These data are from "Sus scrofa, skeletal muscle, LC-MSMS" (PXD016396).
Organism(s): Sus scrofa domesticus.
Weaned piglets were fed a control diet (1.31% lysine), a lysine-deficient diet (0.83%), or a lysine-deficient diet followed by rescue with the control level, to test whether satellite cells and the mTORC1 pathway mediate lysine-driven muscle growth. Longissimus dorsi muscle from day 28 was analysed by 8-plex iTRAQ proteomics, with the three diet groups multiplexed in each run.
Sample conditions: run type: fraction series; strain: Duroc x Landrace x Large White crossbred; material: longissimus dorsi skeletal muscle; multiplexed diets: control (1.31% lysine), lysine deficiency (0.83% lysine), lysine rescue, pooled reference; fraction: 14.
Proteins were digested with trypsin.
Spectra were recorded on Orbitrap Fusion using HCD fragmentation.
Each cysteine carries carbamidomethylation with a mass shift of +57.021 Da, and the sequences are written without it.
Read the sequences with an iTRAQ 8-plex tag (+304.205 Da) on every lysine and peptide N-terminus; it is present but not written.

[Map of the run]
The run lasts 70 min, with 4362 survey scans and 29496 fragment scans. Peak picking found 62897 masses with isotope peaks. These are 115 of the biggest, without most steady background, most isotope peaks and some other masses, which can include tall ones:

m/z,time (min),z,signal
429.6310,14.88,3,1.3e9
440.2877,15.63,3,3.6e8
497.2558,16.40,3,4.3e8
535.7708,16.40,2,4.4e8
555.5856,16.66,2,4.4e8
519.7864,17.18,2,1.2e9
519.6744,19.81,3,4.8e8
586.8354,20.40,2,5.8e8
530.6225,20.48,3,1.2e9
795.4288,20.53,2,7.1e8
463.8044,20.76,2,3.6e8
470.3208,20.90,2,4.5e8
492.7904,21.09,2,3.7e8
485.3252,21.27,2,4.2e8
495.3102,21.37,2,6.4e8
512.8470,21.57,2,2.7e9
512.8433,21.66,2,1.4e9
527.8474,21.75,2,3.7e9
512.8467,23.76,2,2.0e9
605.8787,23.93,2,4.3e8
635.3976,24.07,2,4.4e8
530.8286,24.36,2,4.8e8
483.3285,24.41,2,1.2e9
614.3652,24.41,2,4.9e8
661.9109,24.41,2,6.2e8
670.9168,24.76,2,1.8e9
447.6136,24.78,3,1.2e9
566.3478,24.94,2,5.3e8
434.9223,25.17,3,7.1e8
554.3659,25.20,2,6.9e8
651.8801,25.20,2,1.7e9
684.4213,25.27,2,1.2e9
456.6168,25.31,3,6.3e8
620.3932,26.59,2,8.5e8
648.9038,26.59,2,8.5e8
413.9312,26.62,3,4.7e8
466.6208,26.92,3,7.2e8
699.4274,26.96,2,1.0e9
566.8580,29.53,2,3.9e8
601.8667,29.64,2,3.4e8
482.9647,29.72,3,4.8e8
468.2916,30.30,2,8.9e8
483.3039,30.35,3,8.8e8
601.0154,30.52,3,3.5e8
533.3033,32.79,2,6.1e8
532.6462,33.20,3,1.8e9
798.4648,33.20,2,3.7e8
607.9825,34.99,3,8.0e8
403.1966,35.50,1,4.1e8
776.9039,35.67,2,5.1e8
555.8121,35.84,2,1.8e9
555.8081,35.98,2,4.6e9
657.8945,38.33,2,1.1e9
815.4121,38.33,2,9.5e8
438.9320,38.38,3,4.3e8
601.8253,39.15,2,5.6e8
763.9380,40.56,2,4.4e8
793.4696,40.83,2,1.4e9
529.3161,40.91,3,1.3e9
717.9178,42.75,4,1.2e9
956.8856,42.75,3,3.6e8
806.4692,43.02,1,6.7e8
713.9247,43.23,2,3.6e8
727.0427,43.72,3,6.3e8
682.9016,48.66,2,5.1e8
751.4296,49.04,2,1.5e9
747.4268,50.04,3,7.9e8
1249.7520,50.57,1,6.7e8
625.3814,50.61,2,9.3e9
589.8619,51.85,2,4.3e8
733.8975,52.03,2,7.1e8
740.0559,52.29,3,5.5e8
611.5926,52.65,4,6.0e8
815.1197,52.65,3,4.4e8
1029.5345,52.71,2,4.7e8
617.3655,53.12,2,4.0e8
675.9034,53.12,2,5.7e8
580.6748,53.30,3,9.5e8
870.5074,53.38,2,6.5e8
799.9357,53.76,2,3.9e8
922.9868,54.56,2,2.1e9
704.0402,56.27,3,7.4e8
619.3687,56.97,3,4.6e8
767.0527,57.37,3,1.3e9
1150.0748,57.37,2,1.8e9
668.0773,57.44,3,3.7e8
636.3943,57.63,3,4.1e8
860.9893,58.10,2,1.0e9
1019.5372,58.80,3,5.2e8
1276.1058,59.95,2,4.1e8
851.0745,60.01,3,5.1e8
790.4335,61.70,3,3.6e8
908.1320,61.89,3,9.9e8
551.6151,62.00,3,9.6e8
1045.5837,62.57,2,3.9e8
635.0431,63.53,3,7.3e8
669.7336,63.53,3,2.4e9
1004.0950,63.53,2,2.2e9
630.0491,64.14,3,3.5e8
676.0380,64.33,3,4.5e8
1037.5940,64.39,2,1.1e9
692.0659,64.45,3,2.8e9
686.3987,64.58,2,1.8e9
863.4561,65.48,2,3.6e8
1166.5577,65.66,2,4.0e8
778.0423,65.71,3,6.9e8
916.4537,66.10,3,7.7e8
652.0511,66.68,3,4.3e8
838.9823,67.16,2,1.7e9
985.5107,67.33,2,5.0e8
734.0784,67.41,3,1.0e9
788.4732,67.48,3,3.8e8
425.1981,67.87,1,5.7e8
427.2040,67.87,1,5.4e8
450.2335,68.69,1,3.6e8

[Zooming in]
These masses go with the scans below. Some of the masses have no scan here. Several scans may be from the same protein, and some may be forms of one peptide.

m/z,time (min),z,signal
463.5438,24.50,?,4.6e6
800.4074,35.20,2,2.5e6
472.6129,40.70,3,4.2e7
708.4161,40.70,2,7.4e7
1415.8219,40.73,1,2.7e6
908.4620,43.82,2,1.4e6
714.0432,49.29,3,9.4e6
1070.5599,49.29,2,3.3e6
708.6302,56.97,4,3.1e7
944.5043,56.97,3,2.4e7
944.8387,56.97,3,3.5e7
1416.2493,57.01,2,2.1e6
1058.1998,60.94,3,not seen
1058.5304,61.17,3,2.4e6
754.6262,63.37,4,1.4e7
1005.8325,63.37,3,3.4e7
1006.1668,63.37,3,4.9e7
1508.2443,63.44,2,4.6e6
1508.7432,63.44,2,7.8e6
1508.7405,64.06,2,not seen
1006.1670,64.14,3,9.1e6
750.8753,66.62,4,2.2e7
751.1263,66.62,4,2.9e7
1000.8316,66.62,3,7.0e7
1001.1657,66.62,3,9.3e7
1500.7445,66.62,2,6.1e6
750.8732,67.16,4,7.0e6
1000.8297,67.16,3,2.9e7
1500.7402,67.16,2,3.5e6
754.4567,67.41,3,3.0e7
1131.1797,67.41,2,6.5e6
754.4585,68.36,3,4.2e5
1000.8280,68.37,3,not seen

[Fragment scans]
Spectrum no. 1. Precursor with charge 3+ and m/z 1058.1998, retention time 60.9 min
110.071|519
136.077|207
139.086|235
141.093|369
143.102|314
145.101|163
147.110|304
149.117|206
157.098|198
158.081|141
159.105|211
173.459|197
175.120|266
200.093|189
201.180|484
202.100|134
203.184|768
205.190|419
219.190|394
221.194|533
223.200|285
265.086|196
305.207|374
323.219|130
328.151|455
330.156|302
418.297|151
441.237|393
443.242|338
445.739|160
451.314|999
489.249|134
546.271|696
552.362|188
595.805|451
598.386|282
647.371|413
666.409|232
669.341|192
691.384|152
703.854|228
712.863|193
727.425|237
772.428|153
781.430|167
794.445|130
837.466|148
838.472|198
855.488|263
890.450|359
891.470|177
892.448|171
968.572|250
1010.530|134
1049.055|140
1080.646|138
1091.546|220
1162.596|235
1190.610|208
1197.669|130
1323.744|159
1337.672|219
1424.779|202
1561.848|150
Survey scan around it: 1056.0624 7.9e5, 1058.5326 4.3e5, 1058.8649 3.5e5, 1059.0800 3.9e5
Proposed peptides:
* RADGAN[Deamidated]SNVFSM[Oxidation]FEQTQIQEFK [good, 95%]
Matched peaks: 445.739 = b6^2 | 451.314 = y1 | 489.249 = b7^2 | 546.271 = b8^2 | 595.805 = b9^2 | 598.386 = y2 | 647.371 = b3 | 669.341 = b10^2 | 703.854 = b11-H2O^2 | 712.863 = b11^2 | 727.425 = y3 | 837.466 = y4-H2O | 838.472 = y4-NH3 | 855.488 = y4 | 890.450 = b6 | 968.572 = y5 | 1091.546 = b8 | 1190.610 = b9 | 1197.669 = y7 | 1337.672 = b10

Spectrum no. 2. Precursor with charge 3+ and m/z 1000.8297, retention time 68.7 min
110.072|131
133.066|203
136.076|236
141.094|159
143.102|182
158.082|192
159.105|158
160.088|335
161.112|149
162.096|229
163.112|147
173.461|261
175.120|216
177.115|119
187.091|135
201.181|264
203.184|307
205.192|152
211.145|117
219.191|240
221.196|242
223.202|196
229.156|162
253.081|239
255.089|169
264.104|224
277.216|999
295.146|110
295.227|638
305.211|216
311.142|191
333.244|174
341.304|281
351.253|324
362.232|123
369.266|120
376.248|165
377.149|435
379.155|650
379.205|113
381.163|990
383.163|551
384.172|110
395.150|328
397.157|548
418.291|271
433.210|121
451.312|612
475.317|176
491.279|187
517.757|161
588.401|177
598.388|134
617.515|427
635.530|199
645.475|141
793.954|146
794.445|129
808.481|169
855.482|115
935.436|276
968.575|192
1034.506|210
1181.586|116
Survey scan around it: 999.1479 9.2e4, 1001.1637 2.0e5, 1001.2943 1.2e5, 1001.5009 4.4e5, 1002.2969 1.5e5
Proposed peptides:
* ADGAN[Deamidated]SNVFSMFEQTQIQEFK [tentative, 45%]
* ADGANSN[Deamidated]VFSMFEQTQIQEFK [tentative, 45%]
Matched peaks (best match): 305.211 = cleaved tag | 376.248 = b1 | 451.312 = y1 | 491.279 = b2 | 598.388 = y2 | 855.482 = y4 | 935.436 = b7 | 968.575 = y5 | 1034.506 = b8 | 1181.586 = b9

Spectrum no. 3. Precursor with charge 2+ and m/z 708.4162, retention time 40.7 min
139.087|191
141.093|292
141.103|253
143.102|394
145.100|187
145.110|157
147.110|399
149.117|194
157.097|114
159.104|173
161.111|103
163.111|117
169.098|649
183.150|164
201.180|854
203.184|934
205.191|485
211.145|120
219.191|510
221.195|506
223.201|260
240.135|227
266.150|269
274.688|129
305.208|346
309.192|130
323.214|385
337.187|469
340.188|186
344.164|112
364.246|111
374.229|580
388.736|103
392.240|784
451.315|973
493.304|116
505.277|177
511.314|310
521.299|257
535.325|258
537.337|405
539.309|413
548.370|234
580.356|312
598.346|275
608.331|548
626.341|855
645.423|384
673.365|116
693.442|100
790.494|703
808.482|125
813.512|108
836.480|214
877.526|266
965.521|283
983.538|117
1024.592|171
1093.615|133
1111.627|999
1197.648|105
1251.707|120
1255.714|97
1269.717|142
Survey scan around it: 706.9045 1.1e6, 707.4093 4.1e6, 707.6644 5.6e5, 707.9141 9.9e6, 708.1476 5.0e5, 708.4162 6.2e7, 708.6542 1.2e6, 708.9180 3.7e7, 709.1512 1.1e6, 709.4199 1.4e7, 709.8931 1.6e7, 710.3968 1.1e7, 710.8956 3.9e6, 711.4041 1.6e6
Proposed peptides:
* SFSPLEK [firm, 99%]
Matched peaks: 364.246 = a1 | 392.240 = b1 | 451.315 = y1 | 511.314 = a2 | 521.299 = b2-H2O | 539.309 = b2 | 580.356 = y2 | 598.346 = a3 | 608.331 = b3-H2O | 626.341 = b3 | 693.442 = y3 | 790.494 = y4 | 808.482 = a5 | 836.480 = b5 | 877.526 = y5 | 965.521 = b6 | 1024.592 = y6

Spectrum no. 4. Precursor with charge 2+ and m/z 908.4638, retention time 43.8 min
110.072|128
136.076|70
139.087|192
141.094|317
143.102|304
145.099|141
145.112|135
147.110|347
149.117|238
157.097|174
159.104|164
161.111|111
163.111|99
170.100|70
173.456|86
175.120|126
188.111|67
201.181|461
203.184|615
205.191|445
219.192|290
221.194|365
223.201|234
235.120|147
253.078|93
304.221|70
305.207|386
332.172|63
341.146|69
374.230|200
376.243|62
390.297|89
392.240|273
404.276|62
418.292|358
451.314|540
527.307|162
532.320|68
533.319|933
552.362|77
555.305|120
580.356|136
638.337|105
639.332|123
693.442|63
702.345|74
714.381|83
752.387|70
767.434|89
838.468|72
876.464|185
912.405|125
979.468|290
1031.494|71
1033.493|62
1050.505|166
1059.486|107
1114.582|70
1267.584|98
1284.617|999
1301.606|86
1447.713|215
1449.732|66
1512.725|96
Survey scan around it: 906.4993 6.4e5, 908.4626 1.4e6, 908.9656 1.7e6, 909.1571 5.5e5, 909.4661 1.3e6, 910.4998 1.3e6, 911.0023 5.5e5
Proposed peptides:
* SYM[Oxidation]GGCFLEK [fair, 75%]
* something else [speculative, 25%]
Matched peaks: 136.076 = immonium Y | 392.240 = b1 | 451.314 = y1 | 527.307 = a2 | 555.305 = b2 | 580.356 = y2 | 638.337 = b3-CH4SO | 693.442 = y3 | 702.345 = b3 | 752.387 = b5-CH4SO | 876.464 = prec-CH4SO^2 | 1059.486 = b7-CH4SO | 1114.582 = y7 | 1301.606 = b9-CH4SO

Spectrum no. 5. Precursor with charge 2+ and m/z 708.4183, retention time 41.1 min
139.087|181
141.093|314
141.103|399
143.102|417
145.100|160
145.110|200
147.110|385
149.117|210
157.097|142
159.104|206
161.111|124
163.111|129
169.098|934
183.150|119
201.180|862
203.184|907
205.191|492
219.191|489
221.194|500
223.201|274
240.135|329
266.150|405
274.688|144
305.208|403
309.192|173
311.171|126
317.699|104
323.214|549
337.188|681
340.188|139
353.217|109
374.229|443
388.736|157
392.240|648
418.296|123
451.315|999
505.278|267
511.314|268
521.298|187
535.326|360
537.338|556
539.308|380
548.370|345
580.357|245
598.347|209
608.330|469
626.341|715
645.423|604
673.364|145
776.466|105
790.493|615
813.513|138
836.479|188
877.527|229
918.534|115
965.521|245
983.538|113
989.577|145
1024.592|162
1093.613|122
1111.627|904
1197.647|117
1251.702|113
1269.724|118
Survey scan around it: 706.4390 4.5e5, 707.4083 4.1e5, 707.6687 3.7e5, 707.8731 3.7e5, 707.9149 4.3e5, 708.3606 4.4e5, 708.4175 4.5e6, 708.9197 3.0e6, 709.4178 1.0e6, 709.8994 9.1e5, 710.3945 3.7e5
The same precursor as scan 3 and at about the same time. Recurring here: scan 3's b3, b5, b6, y1, y2, y4, y5 and y6.
Proposed peptides:
* SFSPLEK [firm, 98%]
Matched peaks: 305.208 = cleaved tag | 392.240 = b1 | 451.315 = y1 | 511.314 = a2 | 521.298 = b2-H2O | 539.308 = b2 | 580.357 = y2 | 598.347 = a3 | 608.330 = b3-H2O | 626.341 = b3 | 790.493 = y4 | 836.479 = b5 | 877.527 = y5 | 965.521 = b6 | 1024.592 = y6

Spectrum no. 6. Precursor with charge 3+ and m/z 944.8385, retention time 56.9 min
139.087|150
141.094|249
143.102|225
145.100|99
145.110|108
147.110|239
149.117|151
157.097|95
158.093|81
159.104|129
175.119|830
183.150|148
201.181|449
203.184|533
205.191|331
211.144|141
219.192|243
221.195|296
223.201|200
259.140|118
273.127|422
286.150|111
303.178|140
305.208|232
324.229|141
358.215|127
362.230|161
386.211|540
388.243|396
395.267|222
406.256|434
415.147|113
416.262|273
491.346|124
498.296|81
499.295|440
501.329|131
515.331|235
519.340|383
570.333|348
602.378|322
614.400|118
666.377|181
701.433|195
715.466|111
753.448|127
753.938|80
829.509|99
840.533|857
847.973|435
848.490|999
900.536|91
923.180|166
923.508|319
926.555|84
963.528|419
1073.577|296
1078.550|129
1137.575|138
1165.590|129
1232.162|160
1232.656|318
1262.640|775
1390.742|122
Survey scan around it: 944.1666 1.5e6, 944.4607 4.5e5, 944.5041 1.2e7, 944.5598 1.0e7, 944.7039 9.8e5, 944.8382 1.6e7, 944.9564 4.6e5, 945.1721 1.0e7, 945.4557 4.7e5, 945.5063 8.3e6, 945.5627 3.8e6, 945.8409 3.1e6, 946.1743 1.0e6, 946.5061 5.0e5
Proposed peptides:
* TLM[Oxidation]LNEDKPSDDFSVVLQR at M+1 [firm, 99%]
Matched peaks: 158.093 = y1-NH3 | 175.119 = y1 | 286.150 = y2-NH3 | 303.178 = y2 | 406.256 = b1 | 415.147 = internal PSDD | 416.262 = y3 | 491.346 = a2 | 501.329 = b2-H2O | 515.331 = y4 | 519.340 = b2 | 602.378 = b3-CH4SO | 614.400 = y5 | 666.377 = b3 | 701.433 = y6 | 715.466 = b4-CH4SO | 829.509 = b5-CH4SO | 847.973 = y12^2 | 848.490 = y7 | 923.180 = prec-CH4SO^3 | 923.508 = prec-CH4SO^3+i | 963.528 = y8 | 1073.577 = b7-CH4SO | 1078.550 = y9 | 1137.575 = b7 | 1165.590 = y10 | 1262.640 = y11

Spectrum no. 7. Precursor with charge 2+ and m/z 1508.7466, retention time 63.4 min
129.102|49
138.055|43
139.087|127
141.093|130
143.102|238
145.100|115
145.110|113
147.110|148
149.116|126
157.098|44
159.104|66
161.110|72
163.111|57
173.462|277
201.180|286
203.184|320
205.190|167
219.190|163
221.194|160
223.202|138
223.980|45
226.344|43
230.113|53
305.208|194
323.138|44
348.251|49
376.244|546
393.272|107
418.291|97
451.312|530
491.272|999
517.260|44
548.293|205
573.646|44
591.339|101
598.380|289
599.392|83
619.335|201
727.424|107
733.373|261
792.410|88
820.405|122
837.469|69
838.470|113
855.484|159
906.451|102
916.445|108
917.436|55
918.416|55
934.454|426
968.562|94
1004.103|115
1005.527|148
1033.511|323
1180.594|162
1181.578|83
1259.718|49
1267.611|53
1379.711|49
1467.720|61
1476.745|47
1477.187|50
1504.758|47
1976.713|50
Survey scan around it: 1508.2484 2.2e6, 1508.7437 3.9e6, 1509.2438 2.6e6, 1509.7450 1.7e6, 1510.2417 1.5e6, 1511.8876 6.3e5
Proposed peptides:
* ADGANSNVFSM[Oxidation]FEQTQIQEFK at M+1 [good, 95%]
Matched peaks: 230.113 = internal QT | 305.208 = cleaved tag | 348.251 = a1 | 376.244 = b1 | 451.312 = y1 | 491.272 = b2 | 548.293 = b3 | 591.339 = a4 | 598.380 = y2 | 619.335 = b4 | 727.424 = y3 | 733.373 = b5 | 792.410 = y10-H2O^2 | 820.405 = b6 | 837.469 = y4-H2O | 838.470 = y4-H2O+i | 855.484 = y4 | 906.451 = a7 | 916.445 = b7-H2O | 934.454 = b7 | 968.562 = y5 | 1033.511 = b8 | 1180.594 = b9 | 1267.611 = b10

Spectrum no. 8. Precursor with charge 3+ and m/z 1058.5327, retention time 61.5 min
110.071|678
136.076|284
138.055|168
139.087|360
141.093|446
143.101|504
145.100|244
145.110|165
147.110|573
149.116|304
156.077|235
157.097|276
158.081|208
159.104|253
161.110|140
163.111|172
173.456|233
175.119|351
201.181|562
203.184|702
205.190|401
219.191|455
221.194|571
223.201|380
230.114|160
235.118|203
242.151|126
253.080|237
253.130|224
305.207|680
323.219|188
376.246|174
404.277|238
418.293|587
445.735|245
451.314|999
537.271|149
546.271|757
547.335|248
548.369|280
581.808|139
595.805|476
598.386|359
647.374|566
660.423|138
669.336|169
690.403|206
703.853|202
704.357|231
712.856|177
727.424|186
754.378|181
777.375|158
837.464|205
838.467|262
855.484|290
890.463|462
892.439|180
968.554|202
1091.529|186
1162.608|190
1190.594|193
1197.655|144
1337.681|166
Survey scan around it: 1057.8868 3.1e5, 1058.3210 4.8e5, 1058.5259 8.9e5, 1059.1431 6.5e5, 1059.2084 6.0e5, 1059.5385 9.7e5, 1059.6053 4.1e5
Proposed peptides:
* RADGAN[Deamidated]SNVFSM[Oxidation]FEQTQIQEFK at M+1 [good, 90%]
Matched peaks: 445.735 = b6^2 | 451.314 = y1 | 537.271 = b8-H2O^2 | 546.271 = b8^2 | 595.805 = b9^2 | 598.386 = y2 | 647.374 = b3 | 669.336 = b10^2 | 703.853 = b11-H2O^2 | 704.357 = b11-NH3^2 | 712.856 = b11^2 | 727.424 = y3 | 777.375 = b12-H2O^2 | 837.464 = y4-H2O | 838.467 = y4-NH3 | 855.484 = y4 | 890.463 = b6 | 968.554 = y5 | 1091.529 = b8 | 1162.608 = a9 | 1190.594 = b9 | 1197.655 = y7 | 1337.681 = b10

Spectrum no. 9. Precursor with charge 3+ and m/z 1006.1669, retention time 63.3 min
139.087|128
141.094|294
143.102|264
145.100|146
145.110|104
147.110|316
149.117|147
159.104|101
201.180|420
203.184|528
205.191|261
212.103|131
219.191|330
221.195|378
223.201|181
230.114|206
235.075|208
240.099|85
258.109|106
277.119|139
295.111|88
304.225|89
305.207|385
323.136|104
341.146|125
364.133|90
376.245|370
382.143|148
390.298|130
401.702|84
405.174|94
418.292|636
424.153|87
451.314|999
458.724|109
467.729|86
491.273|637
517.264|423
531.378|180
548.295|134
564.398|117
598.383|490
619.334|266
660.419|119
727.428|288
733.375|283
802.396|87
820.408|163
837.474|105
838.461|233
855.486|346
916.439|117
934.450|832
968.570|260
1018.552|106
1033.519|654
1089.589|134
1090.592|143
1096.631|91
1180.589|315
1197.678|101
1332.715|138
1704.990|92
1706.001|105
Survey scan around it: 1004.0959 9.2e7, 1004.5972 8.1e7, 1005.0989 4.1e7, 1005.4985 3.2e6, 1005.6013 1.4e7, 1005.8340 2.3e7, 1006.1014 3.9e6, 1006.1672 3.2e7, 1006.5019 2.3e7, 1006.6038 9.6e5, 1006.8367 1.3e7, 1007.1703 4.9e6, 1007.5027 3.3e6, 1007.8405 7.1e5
Proposed peptides:
* ADGANSNVFSM[Oxidation]FEQTQIQEFK at M+1 [firm, 98%]
Matched peaks: 212.103 = internal QT-H2O | 230.114 = internal QT | 235.075 = internal SM[Oxidation] | 240.099 = internal EQ-H2O | 258.109 = internal EQ | 277.119 = internal FE | 295.111 = internal M[Oxidation]F | 364.133 = internal FSM[Oxidation]-H2O | 376.245 = b1 | 382.143 = internal FSM[Oxidation] | 405.174 = internal FEQ | 424.153 = internal M[Oxidation]FE | 451.314 = y1 | 491.273 = b2 | 548.295 = b3 | 598.383 = y2 | 619.334 = b4 | 727.428 = y3 | 733.375 = b5 | 802.396 = b6-H2O | 820.408 = b6 | 837.474 = y4-H2O | 838.461 = y4-NH3 | 855.486 = y4 | 916.439 = b7-H2O | 934.450 = b7 | 968.570 = y5 | 1033.519 = b8 | 1096.631 = y6 | 1180.589 = b9 | 1197.678 = y7

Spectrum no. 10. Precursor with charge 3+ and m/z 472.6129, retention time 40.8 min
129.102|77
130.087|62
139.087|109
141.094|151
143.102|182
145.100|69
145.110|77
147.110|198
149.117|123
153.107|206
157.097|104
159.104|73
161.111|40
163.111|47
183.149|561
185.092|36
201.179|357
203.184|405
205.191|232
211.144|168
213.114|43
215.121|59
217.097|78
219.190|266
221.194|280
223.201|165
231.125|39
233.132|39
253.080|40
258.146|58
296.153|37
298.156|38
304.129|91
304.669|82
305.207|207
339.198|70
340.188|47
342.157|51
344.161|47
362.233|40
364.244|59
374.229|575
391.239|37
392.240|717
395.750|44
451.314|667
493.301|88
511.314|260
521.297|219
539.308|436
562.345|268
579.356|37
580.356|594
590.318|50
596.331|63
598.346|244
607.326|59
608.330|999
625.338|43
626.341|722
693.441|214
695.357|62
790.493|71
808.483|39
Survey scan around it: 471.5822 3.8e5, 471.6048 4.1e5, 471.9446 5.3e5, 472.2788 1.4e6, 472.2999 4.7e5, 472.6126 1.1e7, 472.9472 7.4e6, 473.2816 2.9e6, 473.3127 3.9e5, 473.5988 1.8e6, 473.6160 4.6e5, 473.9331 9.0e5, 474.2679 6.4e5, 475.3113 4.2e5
The same neutral mass as scan 3, in a different charge state and at about the same time. Recurring here: scan 3's b1, b2, b3, y1, y2, y3 and y4.
Proposed peptides:
* SFSPLEK [firm, 99%]
Matched peaks: 157.097 = internal SP-CO | 183.149 = internal PL-CO | 185.092 = internal SP | 211.144 = internal PL | 364.244 = a1 | 392.240 = b1 | 395.750 = y4^2 | 451.314 = y1 | 511.314 = a2 | 521.297 = b2-H2O | 539.308 = b2 | 562.345 = y2-H2O | 580.356 = y2 | 598.346 = a3 | 608.330 = b3-H2O | 626.341 = b3 | 693.441 = y3 | 790.493 = y4

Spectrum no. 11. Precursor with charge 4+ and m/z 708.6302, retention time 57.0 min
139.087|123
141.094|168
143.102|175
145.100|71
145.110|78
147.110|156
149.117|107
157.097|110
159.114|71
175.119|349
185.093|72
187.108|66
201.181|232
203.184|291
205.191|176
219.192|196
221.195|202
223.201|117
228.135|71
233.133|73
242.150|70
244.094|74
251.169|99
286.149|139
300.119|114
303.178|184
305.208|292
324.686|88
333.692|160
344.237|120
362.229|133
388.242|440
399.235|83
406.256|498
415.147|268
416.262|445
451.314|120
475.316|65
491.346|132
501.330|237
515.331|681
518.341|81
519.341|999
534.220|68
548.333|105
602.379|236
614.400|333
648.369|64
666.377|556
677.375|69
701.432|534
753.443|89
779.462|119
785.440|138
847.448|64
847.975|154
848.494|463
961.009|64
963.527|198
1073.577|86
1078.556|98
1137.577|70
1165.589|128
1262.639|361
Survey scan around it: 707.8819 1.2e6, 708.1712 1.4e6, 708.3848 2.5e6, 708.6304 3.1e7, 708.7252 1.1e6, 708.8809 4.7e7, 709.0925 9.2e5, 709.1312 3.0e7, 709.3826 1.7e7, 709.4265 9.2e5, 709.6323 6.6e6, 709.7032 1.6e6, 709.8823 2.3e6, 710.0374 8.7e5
Proposed peptides:
* TLM[Oxidation]LNEDKPSDDFSVVLQR [firm, 99%]
Matched peaks: 157.097 = internal PS-CO | 159.114 = internal SV-CO | 175.119 = y1 | 185.093 = internal PS | 187.108 = internal SV | 228.135 = internal LN | 242.150 = internal LQ | 244.094 = internal NE | 286.149 = y2-NH3 | 300.119 = internal PSD | 303.178 = y2 | 399.235 = y3-NH3 | 415.147 = internal PSDD | 416.262 = y3 | 491.346 = a2 | 501.330 = b2-H2O | 515.331 = y4 | 519.341 = b2 | 548.333 = internal DK | 602.379 = b3-CH4SO | 614.400 = y5 | 648.369 = b3-H2O | 666.377 = b3 | 677.375 = internal EDK | 701.432 = y6 | 779.462 = b4 | 785.440 = b8^2 | 847.975 = y12^2 | 848.494 = y7 | 961.009 = y14-H2O^2 | 963.527 = y8 | 1073.577 = b7-CH4SO | 1078.556 = y9 | 1137.577 = b7 | 1165.589 = y10 | 1262.639 = y11

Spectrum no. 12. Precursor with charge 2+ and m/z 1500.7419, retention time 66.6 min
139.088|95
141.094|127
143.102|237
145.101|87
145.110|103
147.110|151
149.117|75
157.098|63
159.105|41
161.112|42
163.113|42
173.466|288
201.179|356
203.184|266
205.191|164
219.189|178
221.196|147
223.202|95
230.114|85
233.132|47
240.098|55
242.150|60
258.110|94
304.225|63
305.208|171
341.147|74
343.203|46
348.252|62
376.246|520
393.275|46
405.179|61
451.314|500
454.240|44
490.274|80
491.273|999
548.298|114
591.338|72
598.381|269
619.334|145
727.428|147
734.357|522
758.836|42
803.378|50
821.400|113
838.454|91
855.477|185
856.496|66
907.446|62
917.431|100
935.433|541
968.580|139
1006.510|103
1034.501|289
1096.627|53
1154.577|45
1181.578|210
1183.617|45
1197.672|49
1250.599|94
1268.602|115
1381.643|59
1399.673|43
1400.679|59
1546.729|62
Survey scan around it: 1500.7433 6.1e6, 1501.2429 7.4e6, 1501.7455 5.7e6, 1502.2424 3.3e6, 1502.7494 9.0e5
Relative to scan 1, this peptide measures about 172.11 Da lighter. Shared peaks include scan 1's y1, y2, y3, y4, y5 and y7.
Proposed peptides:
* ADGAN[Deamidated]SNVFSMFEQTQIQEFK [firm, 98%]
Matched peaks: 230.114 = internal QT | 242.150 = internal QI | 348.252 = a1 | 376.246 = b1 | 405.179 = internal FEQ | 451.314 = y1 | 491.273 = b2 | 548.298 = b3 | 591.338 = a4 | 598.381 = y2 | 619.334 = b4 | 727.428 = y3 | 734.357 = b5 | 803.378 = b6-H2O | 821.400 = b6 | 838.454 = y4-NH3 | 855.477 = y4 | 917.431 = b7-H2O | 935.433 = b7 | 968.580 = y5 | 1006.510 = a8 | 1034.501 = b8 | 1096.627 = y6 | 1181.578 = b9 | 1197.672 = y7 | 1250.599 = b10-H2O | 1268.602 = b10 | 1381.643 = b11-H2O | 1399.673 = b11 | 1400.679 = b11+i | 1546.729 = b12

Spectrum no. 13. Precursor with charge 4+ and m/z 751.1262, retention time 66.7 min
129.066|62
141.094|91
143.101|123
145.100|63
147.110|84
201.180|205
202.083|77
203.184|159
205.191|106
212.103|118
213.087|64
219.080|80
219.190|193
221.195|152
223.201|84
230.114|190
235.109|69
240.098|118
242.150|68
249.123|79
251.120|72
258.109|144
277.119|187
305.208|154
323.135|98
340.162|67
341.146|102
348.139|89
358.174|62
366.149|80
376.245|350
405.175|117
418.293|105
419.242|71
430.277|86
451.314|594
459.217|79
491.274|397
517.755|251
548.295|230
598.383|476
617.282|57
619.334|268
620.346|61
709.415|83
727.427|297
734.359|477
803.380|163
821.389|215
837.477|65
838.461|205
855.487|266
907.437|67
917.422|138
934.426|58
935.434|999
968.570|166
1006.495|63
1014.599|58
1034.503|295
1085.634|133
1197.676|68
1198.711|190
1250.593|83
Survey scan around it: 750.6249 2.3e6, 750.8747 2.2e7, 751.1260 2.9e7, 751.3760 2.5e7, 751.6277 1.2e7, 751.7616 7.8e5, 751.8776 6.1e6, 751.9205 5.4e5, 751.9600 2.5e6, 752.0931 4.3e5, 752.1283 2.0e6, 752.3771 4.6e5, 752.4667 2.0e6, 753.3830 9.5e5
Proposed peptides:
* ADGAN[Deamidated]SNVFSMFEQTQIQEFK at M+1 [good, 90%]
Matched peaks: 129.066 = internal GA | 202.083 = internal SN | 212.103 = internal QT-H2O | 219.080 = internal SM | 230.114 = internal QT | 235.109 = internal FS | 240.098 = internal EQ-H2O | 242.150 = internal QI | 249.123 = internal FE-CO | 258.109 = internal EQ | 277.119 = internal FE | 340.162 = internal QTQ-H2O | 348.139 = internal FSM-H2O | 358.174 = internal QTQ | 366.149 = internal FSM | 376.245 = b1 | 405.175 = internal FEQ | 419.242 = y4-H2O^2 | 451.314 = y1 | 491.274 = b2 | 548.295 = b3 | 598.383 = y2 | 619.334 = b4 | 709.415 = y3-H2O | 727.427 = y3 | 734.359 = b5 | 803.380 = b6-H2O | 821.389 = b6 | 837.477 = y4-H2O | 838.461 = y4-NH3 | 855.487 = y4 | 907.437 = a7 | 917.422 = b7-H2O | 935.434 = b7 | 968.570 = y5 | 1034.503 = b8 | 1197.676 = y7 | 1250.593 = b10-H2O

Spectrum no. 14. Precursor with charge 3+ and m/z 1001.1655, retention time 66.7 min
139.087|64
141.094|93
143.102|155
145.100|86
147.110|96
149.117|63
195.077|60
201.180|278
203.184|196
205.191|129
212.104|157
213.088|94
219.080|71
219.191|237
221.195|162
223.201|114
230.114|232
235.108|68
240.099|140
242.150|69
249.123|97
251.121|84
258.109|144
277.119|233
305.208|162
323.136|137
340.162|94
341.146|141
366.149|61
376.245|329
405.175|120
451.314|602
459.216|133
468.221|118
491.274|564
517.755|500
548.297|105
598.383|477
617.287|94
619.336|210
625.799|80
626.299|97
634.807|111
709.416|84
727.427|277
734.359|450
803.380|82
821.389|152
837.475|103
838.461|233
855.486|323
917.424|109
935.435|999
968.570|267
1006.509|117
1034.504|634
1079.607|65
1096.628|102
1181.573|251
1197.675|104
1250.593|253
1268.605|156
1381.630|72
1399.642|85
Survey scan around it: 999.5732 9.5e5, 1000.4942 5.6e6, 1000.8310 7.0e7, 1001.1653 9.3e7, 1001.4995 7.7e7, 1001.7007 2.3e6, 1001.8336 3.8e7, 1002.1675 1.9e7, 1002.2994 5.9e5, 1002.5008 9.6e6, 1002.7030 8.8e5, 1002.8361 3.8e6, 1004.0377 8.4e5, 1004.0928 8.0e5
Proposed peptides:
* ADGAN[Deamidated]SNVFSMFEQTQIQEFK at M+1 [good, 90%]
Matched peaks: 212.104 = internal QT-H2O | 219.080 = internal SM | 230.114 = internal QT | 235.108 = internal FS | 240.099 = internal EQ-H2O | 242.150 = internal QI | 249.123 = internal FE-CO | 258.109 = internal EQ | 277.119 = internal FE | 366.149 = internal FSM | 376.245 = b1 | 405.175 = internal FEQ | 451.314 = y1 | 491.274 = b2 | 548.297 = b3 | 598.383 = y2 | 619.336 = b4 | 709.416 = y3-H2O | 727.427 = y3 | 734.359 = b5 | 803.380 = b6-H2O | 821.389 = b6 | 837.475 = y4-H2O | 838.461 = y4-NH3 | 855.486 = y4 | 917.424 = b7-H2O | 935.435 = b7 | 968.570 = y5 | 1006.509 = a8 | 1034.504 = b8 | 1079.607 = y6-NH3 | 1096.628 = y6 | 1181.573 = b9 | 1197.675 = y7 | 1250.593 = b10-H2O | 1268.605 = b10 | 1381.630 = b11-H2O | 1399.642 = b11

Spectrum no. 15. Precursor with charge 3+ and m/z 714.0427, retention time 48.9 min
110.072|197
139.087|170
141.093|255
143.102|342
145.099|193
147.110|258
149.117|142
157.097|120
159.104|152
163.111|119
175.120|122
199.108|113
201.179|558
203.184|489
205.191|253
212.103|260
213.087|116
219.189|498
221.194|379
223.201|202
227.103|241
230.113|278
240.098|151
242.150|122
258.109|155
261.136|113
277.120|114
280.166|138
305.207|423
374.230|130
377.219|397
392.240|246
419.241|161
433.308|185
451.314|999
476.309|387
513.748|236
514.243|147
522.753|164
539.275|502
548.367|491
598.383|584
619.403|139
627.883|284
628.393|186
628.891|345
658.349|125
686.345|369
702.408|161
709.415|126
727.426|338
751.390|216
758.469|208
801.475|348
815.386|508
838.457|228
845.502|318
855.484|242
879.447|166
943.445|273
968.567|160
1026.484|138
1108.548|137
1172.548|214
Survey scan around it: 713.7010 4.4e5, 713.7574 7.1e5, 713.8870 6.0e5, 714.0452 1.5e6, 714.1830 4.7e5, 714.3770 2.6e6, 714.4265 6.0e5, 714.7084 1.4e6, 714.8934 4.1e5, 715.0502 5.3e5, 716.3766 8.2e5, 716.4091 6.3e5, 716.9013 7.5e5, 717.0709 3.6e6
Compared with scan 1, the neutral mass is about 1032.47 Da lighter. The peaks in common include that scan's y1, y2, y3, y4 and y5.
Proposed peptides:
* SM[Oxidation]FEQTQIQEFK [firm, 99%]
Matched peaks: 392.240 = b1 | 419.241 = y4-H2O^2 | 433.308 = y1-H2O | 451.314 = y1 | 539.275 = b2 | 598.383 = y2 | 658.349 = a3 | 686.345 = b3 | 709.415 = y3-H2O | 727.426 = y3 | 751.390 = b4-CH4SO | 815.386 = b4 | 838.457 = y4-NH3 | 855.484 = y4 | 879.447 = b5-CH4SO | 943.445 = b5 | 968.567 = y5 | 1026.484 = b6-H2O | 1108.548 = b7-CH4SO | 1172.548 = b7

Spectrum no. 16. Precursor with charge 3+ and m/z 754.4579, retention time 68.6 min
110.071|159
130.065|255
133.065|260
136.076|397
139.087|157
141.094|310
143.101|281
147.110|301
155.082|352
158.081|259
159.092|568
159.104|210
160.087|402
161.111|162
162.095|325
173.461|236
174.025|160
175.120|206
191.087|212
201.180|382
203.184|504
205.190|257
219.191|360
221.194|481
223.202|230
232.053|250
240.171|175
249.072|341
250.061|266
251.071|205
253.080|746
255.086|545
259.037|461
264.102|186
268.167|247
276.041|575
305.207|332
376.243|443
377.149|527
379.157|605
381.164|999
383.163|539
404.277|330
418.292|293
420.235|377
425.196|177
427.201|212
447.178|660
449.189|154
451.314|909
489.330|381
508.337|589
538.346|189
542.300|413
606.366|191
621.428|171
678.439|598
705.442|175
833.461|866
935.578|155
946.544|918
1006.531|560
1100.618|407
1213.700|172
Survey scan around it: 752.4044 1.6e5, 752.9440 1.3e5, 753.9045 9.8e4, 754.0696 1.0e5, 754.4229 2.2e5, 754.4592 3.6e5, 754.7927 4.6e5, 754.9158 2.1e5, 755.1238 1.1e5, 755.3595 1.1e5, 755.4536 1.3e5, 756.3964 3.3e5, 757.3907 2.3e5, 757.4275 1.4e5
Proposed peptides:
* AITQDLPGLLGSLGLGK [firm, 99%]
Matched peaks: 376.243 = b1 | 451.314 = y1 | 489.330 = b2 | 508.337 = y2 | 678.439 = y4 | 833.461 = b5 | 935.578 = y7 | 946.544 = b6 | 1100.618 = b8 | 1213.700 = b9

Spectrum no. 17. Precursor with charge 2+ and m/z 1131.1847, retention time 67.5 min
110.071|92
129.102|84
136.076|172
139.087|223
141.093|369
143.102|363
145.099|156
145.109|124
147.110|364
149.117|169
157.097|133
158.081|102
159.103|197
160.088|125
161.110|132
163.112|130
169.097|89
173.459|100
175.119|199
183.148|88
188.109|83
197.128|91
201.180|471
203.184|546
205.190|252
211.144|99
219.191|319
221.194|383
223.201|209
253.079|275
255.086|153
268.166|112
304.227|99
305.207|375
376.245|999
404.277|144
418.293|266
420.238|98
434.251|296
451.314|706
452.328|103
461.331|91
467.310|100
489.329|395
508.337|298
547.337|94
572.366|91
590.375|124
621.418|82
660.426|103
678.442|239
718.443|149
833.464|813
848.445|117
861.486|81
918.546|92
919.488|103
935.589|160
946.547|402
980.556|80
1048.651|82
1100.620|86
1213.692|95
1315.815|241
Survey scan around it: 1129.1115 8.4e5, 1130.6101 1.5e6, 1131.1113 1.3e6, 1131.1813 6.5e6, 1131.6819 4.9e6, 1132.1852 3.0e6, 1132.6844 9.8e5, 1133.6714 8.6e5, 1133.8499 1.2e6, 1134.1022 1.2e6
Same neutral mass as scan 16, in a different charge state. The peaks in common include scan 16's b5, b6, b8, b9, y1, y2, y4 and y7.
Proposed peptides:
* AITQDLPGLLGSLGLGK [firm, 99%]
Matched peaks: 268.166 = internal LPG | 376.245 = b1 | 451.314 = y1 | 461.331 = a2 | 489.329 = b2 | 508.337 = y2 | 572.366 = b3-H2O | 590.375 = b3 | 621.418 = y3 | 660.426 = y4-H2O | 678.442 = y4 | 718.443 = b4 | 833.464 = b5 | 918.546 = y7-NH3 | 935.589 = y7 | 946.547 = b6 | 1048.651 = y8 | 1100.620 = b8 | 1213.692 = b9 | 1315.815 = y11

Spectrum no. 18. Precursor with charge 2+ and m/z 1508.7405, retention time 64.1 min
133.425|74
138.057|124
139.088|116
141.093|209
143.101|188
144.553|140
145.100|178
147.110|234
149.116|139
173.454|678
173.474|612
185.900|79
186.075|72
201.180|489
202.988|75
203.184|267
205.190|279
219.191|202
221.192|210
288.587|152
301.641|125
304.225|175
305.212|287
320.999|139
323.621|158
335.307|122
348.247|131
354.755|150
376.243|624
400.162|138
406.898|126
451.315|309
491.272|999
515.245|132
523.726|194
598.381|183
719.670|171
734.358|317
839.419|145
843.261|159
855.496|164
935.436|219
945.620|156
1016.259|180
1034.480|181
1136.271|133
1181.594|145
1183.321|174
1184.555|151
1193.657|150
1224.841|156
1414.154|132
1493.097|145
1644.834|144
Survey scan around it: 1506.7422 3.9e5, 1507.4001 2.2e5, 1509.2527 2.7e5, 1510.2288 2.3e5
Against scan 12, this peptide measures about 16.00 Da heavier. Shared peaks include that scan's b2, b5, b7, b8, b9, y1, y2 and y4.
Proposed peptides:
* ADGAN[Deamidated]SNVFSM[Oxidation]FEQTQIQEFK [fair, 75%]
* something else [speculative, 25%]
Matched peaks: 305.212 = cleaved tag | 348.247 = a1 | 376.243 = b1 | 451.315 = y1 | 491.272 = b2 | 598.381 = y2 | 734.358 = b5 | 855.496 = y4 | 935.436 = b7 | 1034.480 = b8 | 1181.594 = b9

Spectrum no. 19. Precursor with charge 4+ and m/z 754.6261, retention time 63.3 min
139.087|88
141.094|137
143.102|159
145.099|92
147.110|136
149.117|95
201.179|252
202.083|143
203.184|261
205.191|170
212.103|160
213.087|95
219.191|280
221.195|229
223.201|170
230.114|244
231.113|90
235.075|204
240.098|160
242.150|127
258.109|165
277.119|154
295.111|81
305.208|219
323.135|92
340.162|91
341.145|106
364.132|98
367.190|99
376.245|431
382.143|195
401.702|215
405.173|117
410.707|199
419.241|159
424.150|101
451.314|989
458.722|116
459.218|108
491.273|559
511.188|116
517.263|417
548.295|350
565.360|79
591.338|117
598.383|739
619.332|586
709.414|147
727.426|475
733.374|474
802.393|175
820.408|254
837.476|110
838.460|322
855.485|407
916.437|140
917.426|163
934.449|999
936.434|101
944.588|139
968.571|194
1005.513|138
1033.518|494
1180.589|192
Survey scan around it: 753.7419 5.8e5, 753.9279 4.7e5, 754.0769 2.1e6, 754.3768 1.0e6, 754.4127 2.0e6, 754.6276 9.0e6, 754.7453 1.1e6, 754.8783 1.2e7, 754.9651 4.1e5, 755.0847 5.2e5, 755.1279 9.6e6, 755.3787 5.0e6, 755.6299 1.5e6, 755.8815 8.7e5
Against scan 15, the neutral mass is about 875.37 Da heavier. Recurring here: that scan's y1, y2, y3, y4 and y5.
Proposed peptides:
* ADGANSNVFSM[Oxidation]FEQTQIQEFK [firm, 99%]
Matched peaks: 202.083 = internal NS | 212.103 = internal QT-H2O | 230.114 = internal QT | 235.075 = internal SM[Oxidation] | 240.098 = internal EQ-H2O | 242.150 = internal QI | 258.109 = internal EQ | 277.119 = internal FE | 295.111 = internal M[Oxidation]F | 364.132 = internal FSM[Oxidation]-H2O | 376.245 = b1 | 382.143 = internal FSM[Oxidation] | 405.173 = internal FEQ | 419.241 = y4-H2O^2 | 424.150 = internal M[Oxidation]FE | 451.314 = y1 | 491.273 = b2 | 548.295 = b3 | 591.338 = a4 | 598.383 = y2 | 619.332 = b4 | 709.414 = y3-H2O | 727.426 = y3 | 733.374 = b5 | 802.393 = b6-H2O | 820.408 = b6 | 837.476 = y4-H2O | 838.460 = y4-NH3 | 855.485 = y4 | 916.437 = b7-H2O | 917.426 = b7-NH3 | 934.449 = b7 | 968.571 = y5 | 1033.518 = b8 | 1180.589 = b9

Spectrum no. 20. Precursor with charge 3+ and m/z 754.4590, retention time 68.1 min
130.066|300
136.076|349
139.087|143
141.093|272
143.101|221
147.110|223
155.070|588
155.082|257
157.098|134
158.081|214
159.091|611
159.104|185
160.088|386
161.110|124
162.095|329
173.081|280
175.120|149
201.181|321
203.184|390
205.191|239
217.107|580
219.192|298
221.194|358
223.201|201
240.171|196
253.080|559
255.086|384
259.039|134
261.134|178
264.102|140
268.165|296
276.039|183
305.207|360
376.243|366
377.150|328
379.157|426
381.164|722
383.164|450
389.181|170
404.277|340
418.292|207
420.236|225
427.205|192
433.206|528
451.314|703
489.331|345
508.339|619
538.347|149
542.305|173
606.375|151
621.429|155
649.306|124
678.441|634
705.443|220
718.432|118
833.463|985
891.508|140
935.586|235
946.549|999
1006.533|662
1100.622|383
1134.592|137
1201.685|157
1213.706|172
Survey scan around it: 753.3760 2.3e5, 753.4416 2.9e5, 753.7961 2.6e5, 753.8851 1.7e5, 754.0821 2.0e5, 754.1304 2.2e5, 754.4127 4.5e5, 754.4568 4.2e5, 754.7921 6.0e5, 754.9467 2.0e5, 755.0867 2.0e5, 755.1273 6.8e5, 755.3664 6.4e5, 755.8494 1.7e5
Same neutral mass as scan 17, at another charge. Shared peaks include scan 17's b6, b8, b9, y1, y2, y3, y4 and y7.
Proposed peptides:
* AITQDLPGLLGSLGLGK [firm, 99%]
Matched peaks: 268.165 = internal LPG | 376.243 = b1 | 451.314 = y1 | 489.331 = b2 | 508.339 = y2 | 621.429 = y3 | 678.441 = y4 | 718.432 = b4 | 833.463 = b5 | 935.586 = y7 | 946.549 = b6 | 1100.622 = b8 | 1213.706 = b9

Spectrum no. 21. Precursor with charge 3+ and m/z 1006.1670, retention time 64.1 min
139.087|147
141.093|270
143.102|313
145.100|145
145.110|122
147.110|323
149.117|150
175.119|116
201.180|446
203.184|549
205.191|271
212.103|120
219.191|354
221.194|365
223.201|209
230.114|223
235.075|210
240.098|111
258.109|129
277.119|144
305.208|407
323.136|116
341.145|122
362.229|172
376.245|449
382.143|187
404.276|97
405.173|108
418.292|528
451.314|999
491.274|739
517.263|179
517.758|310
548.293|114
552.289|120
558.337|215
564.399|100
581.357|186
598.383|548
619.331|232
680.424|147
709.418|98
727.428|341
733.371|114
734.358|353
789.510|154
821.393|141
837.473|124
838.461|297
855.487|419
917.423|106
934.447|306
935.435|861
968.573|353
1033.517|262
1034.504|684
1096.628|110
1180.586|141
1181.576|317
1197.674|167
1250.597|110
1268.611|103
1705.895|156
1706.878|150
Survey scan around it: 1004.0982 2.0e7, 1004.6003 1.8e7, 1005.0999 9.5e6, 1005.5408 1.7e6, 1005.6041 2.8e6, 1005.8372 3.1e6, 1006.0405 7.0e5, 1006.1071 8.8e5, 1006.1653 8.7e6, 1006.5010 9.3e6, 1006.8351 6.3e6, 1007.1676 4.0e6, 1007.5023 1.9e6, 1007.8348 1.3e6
Compared with scan 19, the neutral mass is about 1.00 Da heavier. The peaks in common include that scan's b2, b3, b4, y1, y2, y3, y4 and y5. Shifted by that mass: that scan's b6 to 821.393, b7 to 935.435, b8 to 1034.504, b9 to 1181.576.
Proposed peptides:
* ADGAN[Deamidated]SNVFSM[Oxidation]FEQTQIQEFK [firm, 98%]
Matched peaks: 212.103 = internal QT-H2O | 230.114 = internal QT | 235.075 = internal SM[Oxidation] | 240.098 = internal EQ-H2O | 258.109 = internal EQ | 277.119 = internal FE | 376.245 = b1 | 382.143 = internal FSM[Oxidation] | 405.173 = internal FEQ | 451.314 = y1 | 491.274 = b2 | 548.293 = b3 | 581.357 = y2-NH3 | 598.383 = y2 | 619.331 = b4 | 709.418 = y3-H2O | 727.428 = y3 | 734.358 = b5 | 821.393 = b6 | 837.473 = y4-H2O | 838.461 = y4-NH3 | 855.487 = y4 | 917.423 = b7-H2O | 935.435 = b7 | 968.573 = y5 | 1034.504 = b8 | 1096.628 = y6 | 1181.576 = b9 | 1197.674 = y7 | 1250.597 = b10-H2O | 1268.611 = b10

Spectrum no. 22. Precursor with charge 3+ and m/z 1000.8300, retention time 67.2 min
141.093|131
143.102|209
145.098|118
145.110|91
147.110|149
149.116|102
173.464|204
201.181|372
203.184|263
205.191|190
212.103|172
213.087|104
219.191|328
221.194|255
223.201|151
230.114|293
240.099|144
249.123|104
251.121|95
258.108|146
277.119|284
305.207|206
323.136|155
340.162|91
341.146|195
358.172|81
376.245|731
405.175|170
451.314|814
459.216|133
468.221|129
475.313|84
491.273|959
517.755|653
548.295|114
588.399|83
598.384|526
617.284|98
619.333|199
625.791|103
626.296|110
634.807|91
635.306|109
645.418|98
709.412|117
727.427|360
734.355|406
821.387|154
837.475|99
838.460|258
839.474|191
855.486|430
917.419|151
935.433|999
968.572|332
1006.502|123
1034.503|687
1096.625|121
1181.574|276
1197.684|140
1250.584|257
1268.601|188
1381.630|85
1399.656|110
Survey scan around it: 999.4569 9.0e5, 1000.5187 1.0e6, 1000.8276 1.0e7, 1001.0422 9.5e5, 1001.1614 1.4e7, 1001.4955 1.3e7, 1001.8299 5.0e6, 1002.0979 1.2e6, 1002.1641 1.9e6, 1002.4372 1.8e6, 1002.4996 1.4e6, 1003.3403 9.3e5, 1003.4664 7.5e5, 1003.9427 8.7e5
The same neutral mass as scan 12, in a different charge state. Shared peaks include that scan's b11, y1, y2, y3, y4, y5, y6 and y7.
Proposed peptides:
* ADGAN[Deamidated]SNVFSMFEQTQIQEFK [firm, 99%]
Matched peaks: 212.103 = internal QT-H2O | 230.114 = internal QT | 240.099 = internal EQ-H2O | 249.123 = internal FE-CO | 258.108 = internal EQ | 277.119 = internal FE | 340.162 = internal QTQ-H2O | 358.172 = internal QTQ | 376.245 = b1 | 405.175 = internal FEQ | 451.314 = y1 | 491.273 = b2 | 548.295 = b3 | 598.384 = y2 | 619.333 = b4 | 709.412 = y3-H2O | 727.427 = y3 | 734.355 = b5 | 821.387 = b6 | 837.475 = y4-H2O | 838.460 = y4-NH3 | 855.486 = y4 | 917.419 = b7-H2O | 935.433 = b7 | 968.572 = y5 | 1006.502 = a8 | 1034.503 = b8 | 1096.625 = y6 | 1181.574 = b9 | 1197.684 = y7 | 1250.584 = b10-H2O | 1268.601 = b10 | 1381.630 = b11-H2O | 1399.656 = b11

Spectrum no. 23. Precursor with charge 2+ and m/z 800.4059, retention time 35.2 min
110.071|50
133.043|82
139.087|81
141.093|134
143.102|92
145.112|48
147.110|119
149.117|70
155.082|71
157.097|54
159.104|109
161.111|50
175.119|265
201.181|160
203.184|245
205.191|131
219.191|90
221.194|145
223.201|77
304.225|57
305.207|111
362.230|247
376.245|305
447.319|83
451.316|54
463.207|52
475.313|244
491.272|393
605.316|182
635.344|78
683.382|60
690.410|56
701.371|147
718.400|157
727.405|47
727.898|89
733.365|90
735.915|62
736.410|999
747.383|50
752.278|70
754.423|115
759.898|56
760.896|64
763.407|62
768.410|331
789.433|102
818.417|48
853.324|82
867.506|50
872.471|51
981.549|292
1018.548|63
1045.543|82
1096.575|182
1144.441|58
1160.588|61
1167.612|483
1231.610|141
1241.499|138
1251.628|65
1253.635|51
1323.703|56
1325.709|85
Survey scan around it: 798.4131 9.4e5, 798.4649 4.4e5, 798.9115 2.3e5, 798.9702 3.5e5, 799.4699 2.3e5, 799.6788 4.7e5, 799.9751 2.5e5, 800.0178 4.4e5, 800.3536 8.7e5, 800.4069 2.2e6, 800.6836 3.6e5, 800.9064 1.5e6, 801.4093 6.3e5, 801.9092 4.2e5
Proposed peptides:
* ADNLATQM[Oxidation]LM[Oxidation]R [firm, 99%]
Matched peaks: 175.119 = y1 | 376.245 = b1 | 491.272 = b2 | 605.316 = b3 | 701.371 = b4-NH3 | 718.400 = b4 | 768.410 = prec-CH4SO^2 | 789.433 = b5 | 818.417 = y7-CH4SO | 872.471 = b6-H2O | 1018.548 = b7 | 1045.543 = y9-CH4SO

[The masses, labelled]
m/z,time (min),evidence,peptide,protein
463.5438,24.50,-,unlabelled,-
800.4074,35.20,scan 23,ADNLATQM[Oxidation]LM[Oxidation]R,SRL
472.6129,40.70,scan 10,SFSPLEK,SRL
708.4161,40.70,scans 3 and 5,SFSPLEK,SRL
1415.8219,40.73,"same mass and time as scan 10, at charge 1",SFSPLEK,SRL
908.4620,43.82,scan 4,SYM[Oxidation]GGCFLEK (uncertain),"SRL, if the peptide is right"
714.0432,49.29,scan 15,SM[Oxidation]FEQTQIQEFK,MYL2
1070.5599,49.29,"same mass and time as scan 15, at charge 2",SM[Oxidation]FEQTQIQEFK,MYL2
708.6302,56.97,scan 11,TLM[Oxidation]LNEDKPSDDFSVVLQR,SRL
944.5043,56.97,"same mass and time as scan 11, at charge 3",TLM[Oxidation]LNEDKPSDDFSVVLQR,SRL
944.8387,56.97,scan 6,TLM[Oxidation]LNEDKPSDDFSVVLQR at M+1,SRL
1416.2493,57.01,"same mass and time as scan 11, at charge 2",TLM[Oxidation]LNEDKPSDDFSVVLQR,SRL
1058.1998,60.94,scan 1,RADGAN[Deamidated]SNVFSM[Oxidation]FEQTQIQEFK,MYL2
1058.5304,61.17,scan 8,RADGAN[Deamidated]SNVFSM[Oxidation]FEQTQIQEFK at M+1,MYL2
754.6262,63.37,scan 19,ADGANSNVFSM[Oxidation]FEQTQIQEFK,MYL2
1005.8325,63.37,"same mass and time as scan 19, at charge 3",ADGANSNVFSM[Oxidation]FEQTQIQEFK,MYL2
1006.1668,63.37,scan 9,ADGANSNVFSM[Oxidation]FEQTQIQEFK at M+1,MYL2
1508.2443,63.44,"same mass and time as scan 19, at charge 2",ADGANSNVFSM[Oxidation]FEQTQIQEFK,MYL2
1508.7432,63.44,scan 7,ADGANSNVFSM[Oxidation]FEQTQIQEFK at M+1,MYL2
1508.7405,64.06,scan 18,ADGAN[Deamidated]SNVFSM[Oxidation]FEQTQIQEFK (uncertain),"MYL2, if the peptide is right"
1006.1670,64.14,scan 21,ADGAN[Deamidated]SNVFSM[Oxidation]FEQTQIQEFK,MYL2
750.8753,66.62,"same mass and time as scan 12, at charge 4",ADGAN[Deamidated]SNVFSMFEQTQIQEFK,MYL2
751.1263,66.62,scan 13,ADGAN[Deamidated]SNVFSMFEQTQIQEFK at M+1,MYL2
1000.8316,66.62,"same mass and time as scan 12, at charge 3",ADGAN[Deamidated]SNVFSMFEQTQIQEFK,MYL2
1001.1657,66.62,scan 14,ADGAN[Deamidated]SNVFSMFEQTQIQEFK at M+1,MYL2
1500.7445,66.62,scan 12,ADGAN[Deamidated]SNVFSMFEQTQIQEFK,MYL2
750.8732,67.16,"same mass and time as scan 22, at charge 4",ADGAN[Deamidated]SNVFSMFEQTQIQEFK,MYL2
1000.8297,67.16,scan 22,ADGAN[Deamidated]SNVFSMFEQTQIQEFK,MYL2
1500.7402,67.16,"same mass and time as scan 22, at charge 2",ADGAN[Deamidated]SNVFSMFEQTQIQEFK,MYL2
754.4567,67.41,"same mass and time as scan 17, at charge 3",AITQDLPGLLGSLGLGK,SRL
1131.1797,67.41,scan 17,AITQDLPGLLGSLGLGK,SRL
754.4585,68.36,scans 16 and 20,AITQDLPGLLGSLGLGK,SRL
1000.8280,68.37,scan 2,ADGAN[Deamidated]SNVFSMFEQTQIQEFK (site uncertain),MYL2

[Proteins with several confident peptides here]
- Scans 1, 2, 7, 8, 9, 12, 13, 14, 15, 19, 21 and 22: 3 peptides of MYL2 (MYL2, Q8MHY0). These scans cover residues 9-30 of its 166 residues. Scan 18 may belong here too.
- Scans 3, 5, 6, 10, 11, 16, 17, 20 and 23: 4 peptides of Sarcalumenin (SRL, F1RK48). These scans cover residues 372-390, 489-495, 588-598 and 765-781 of its 804 residues. Scan 4 may belong here too.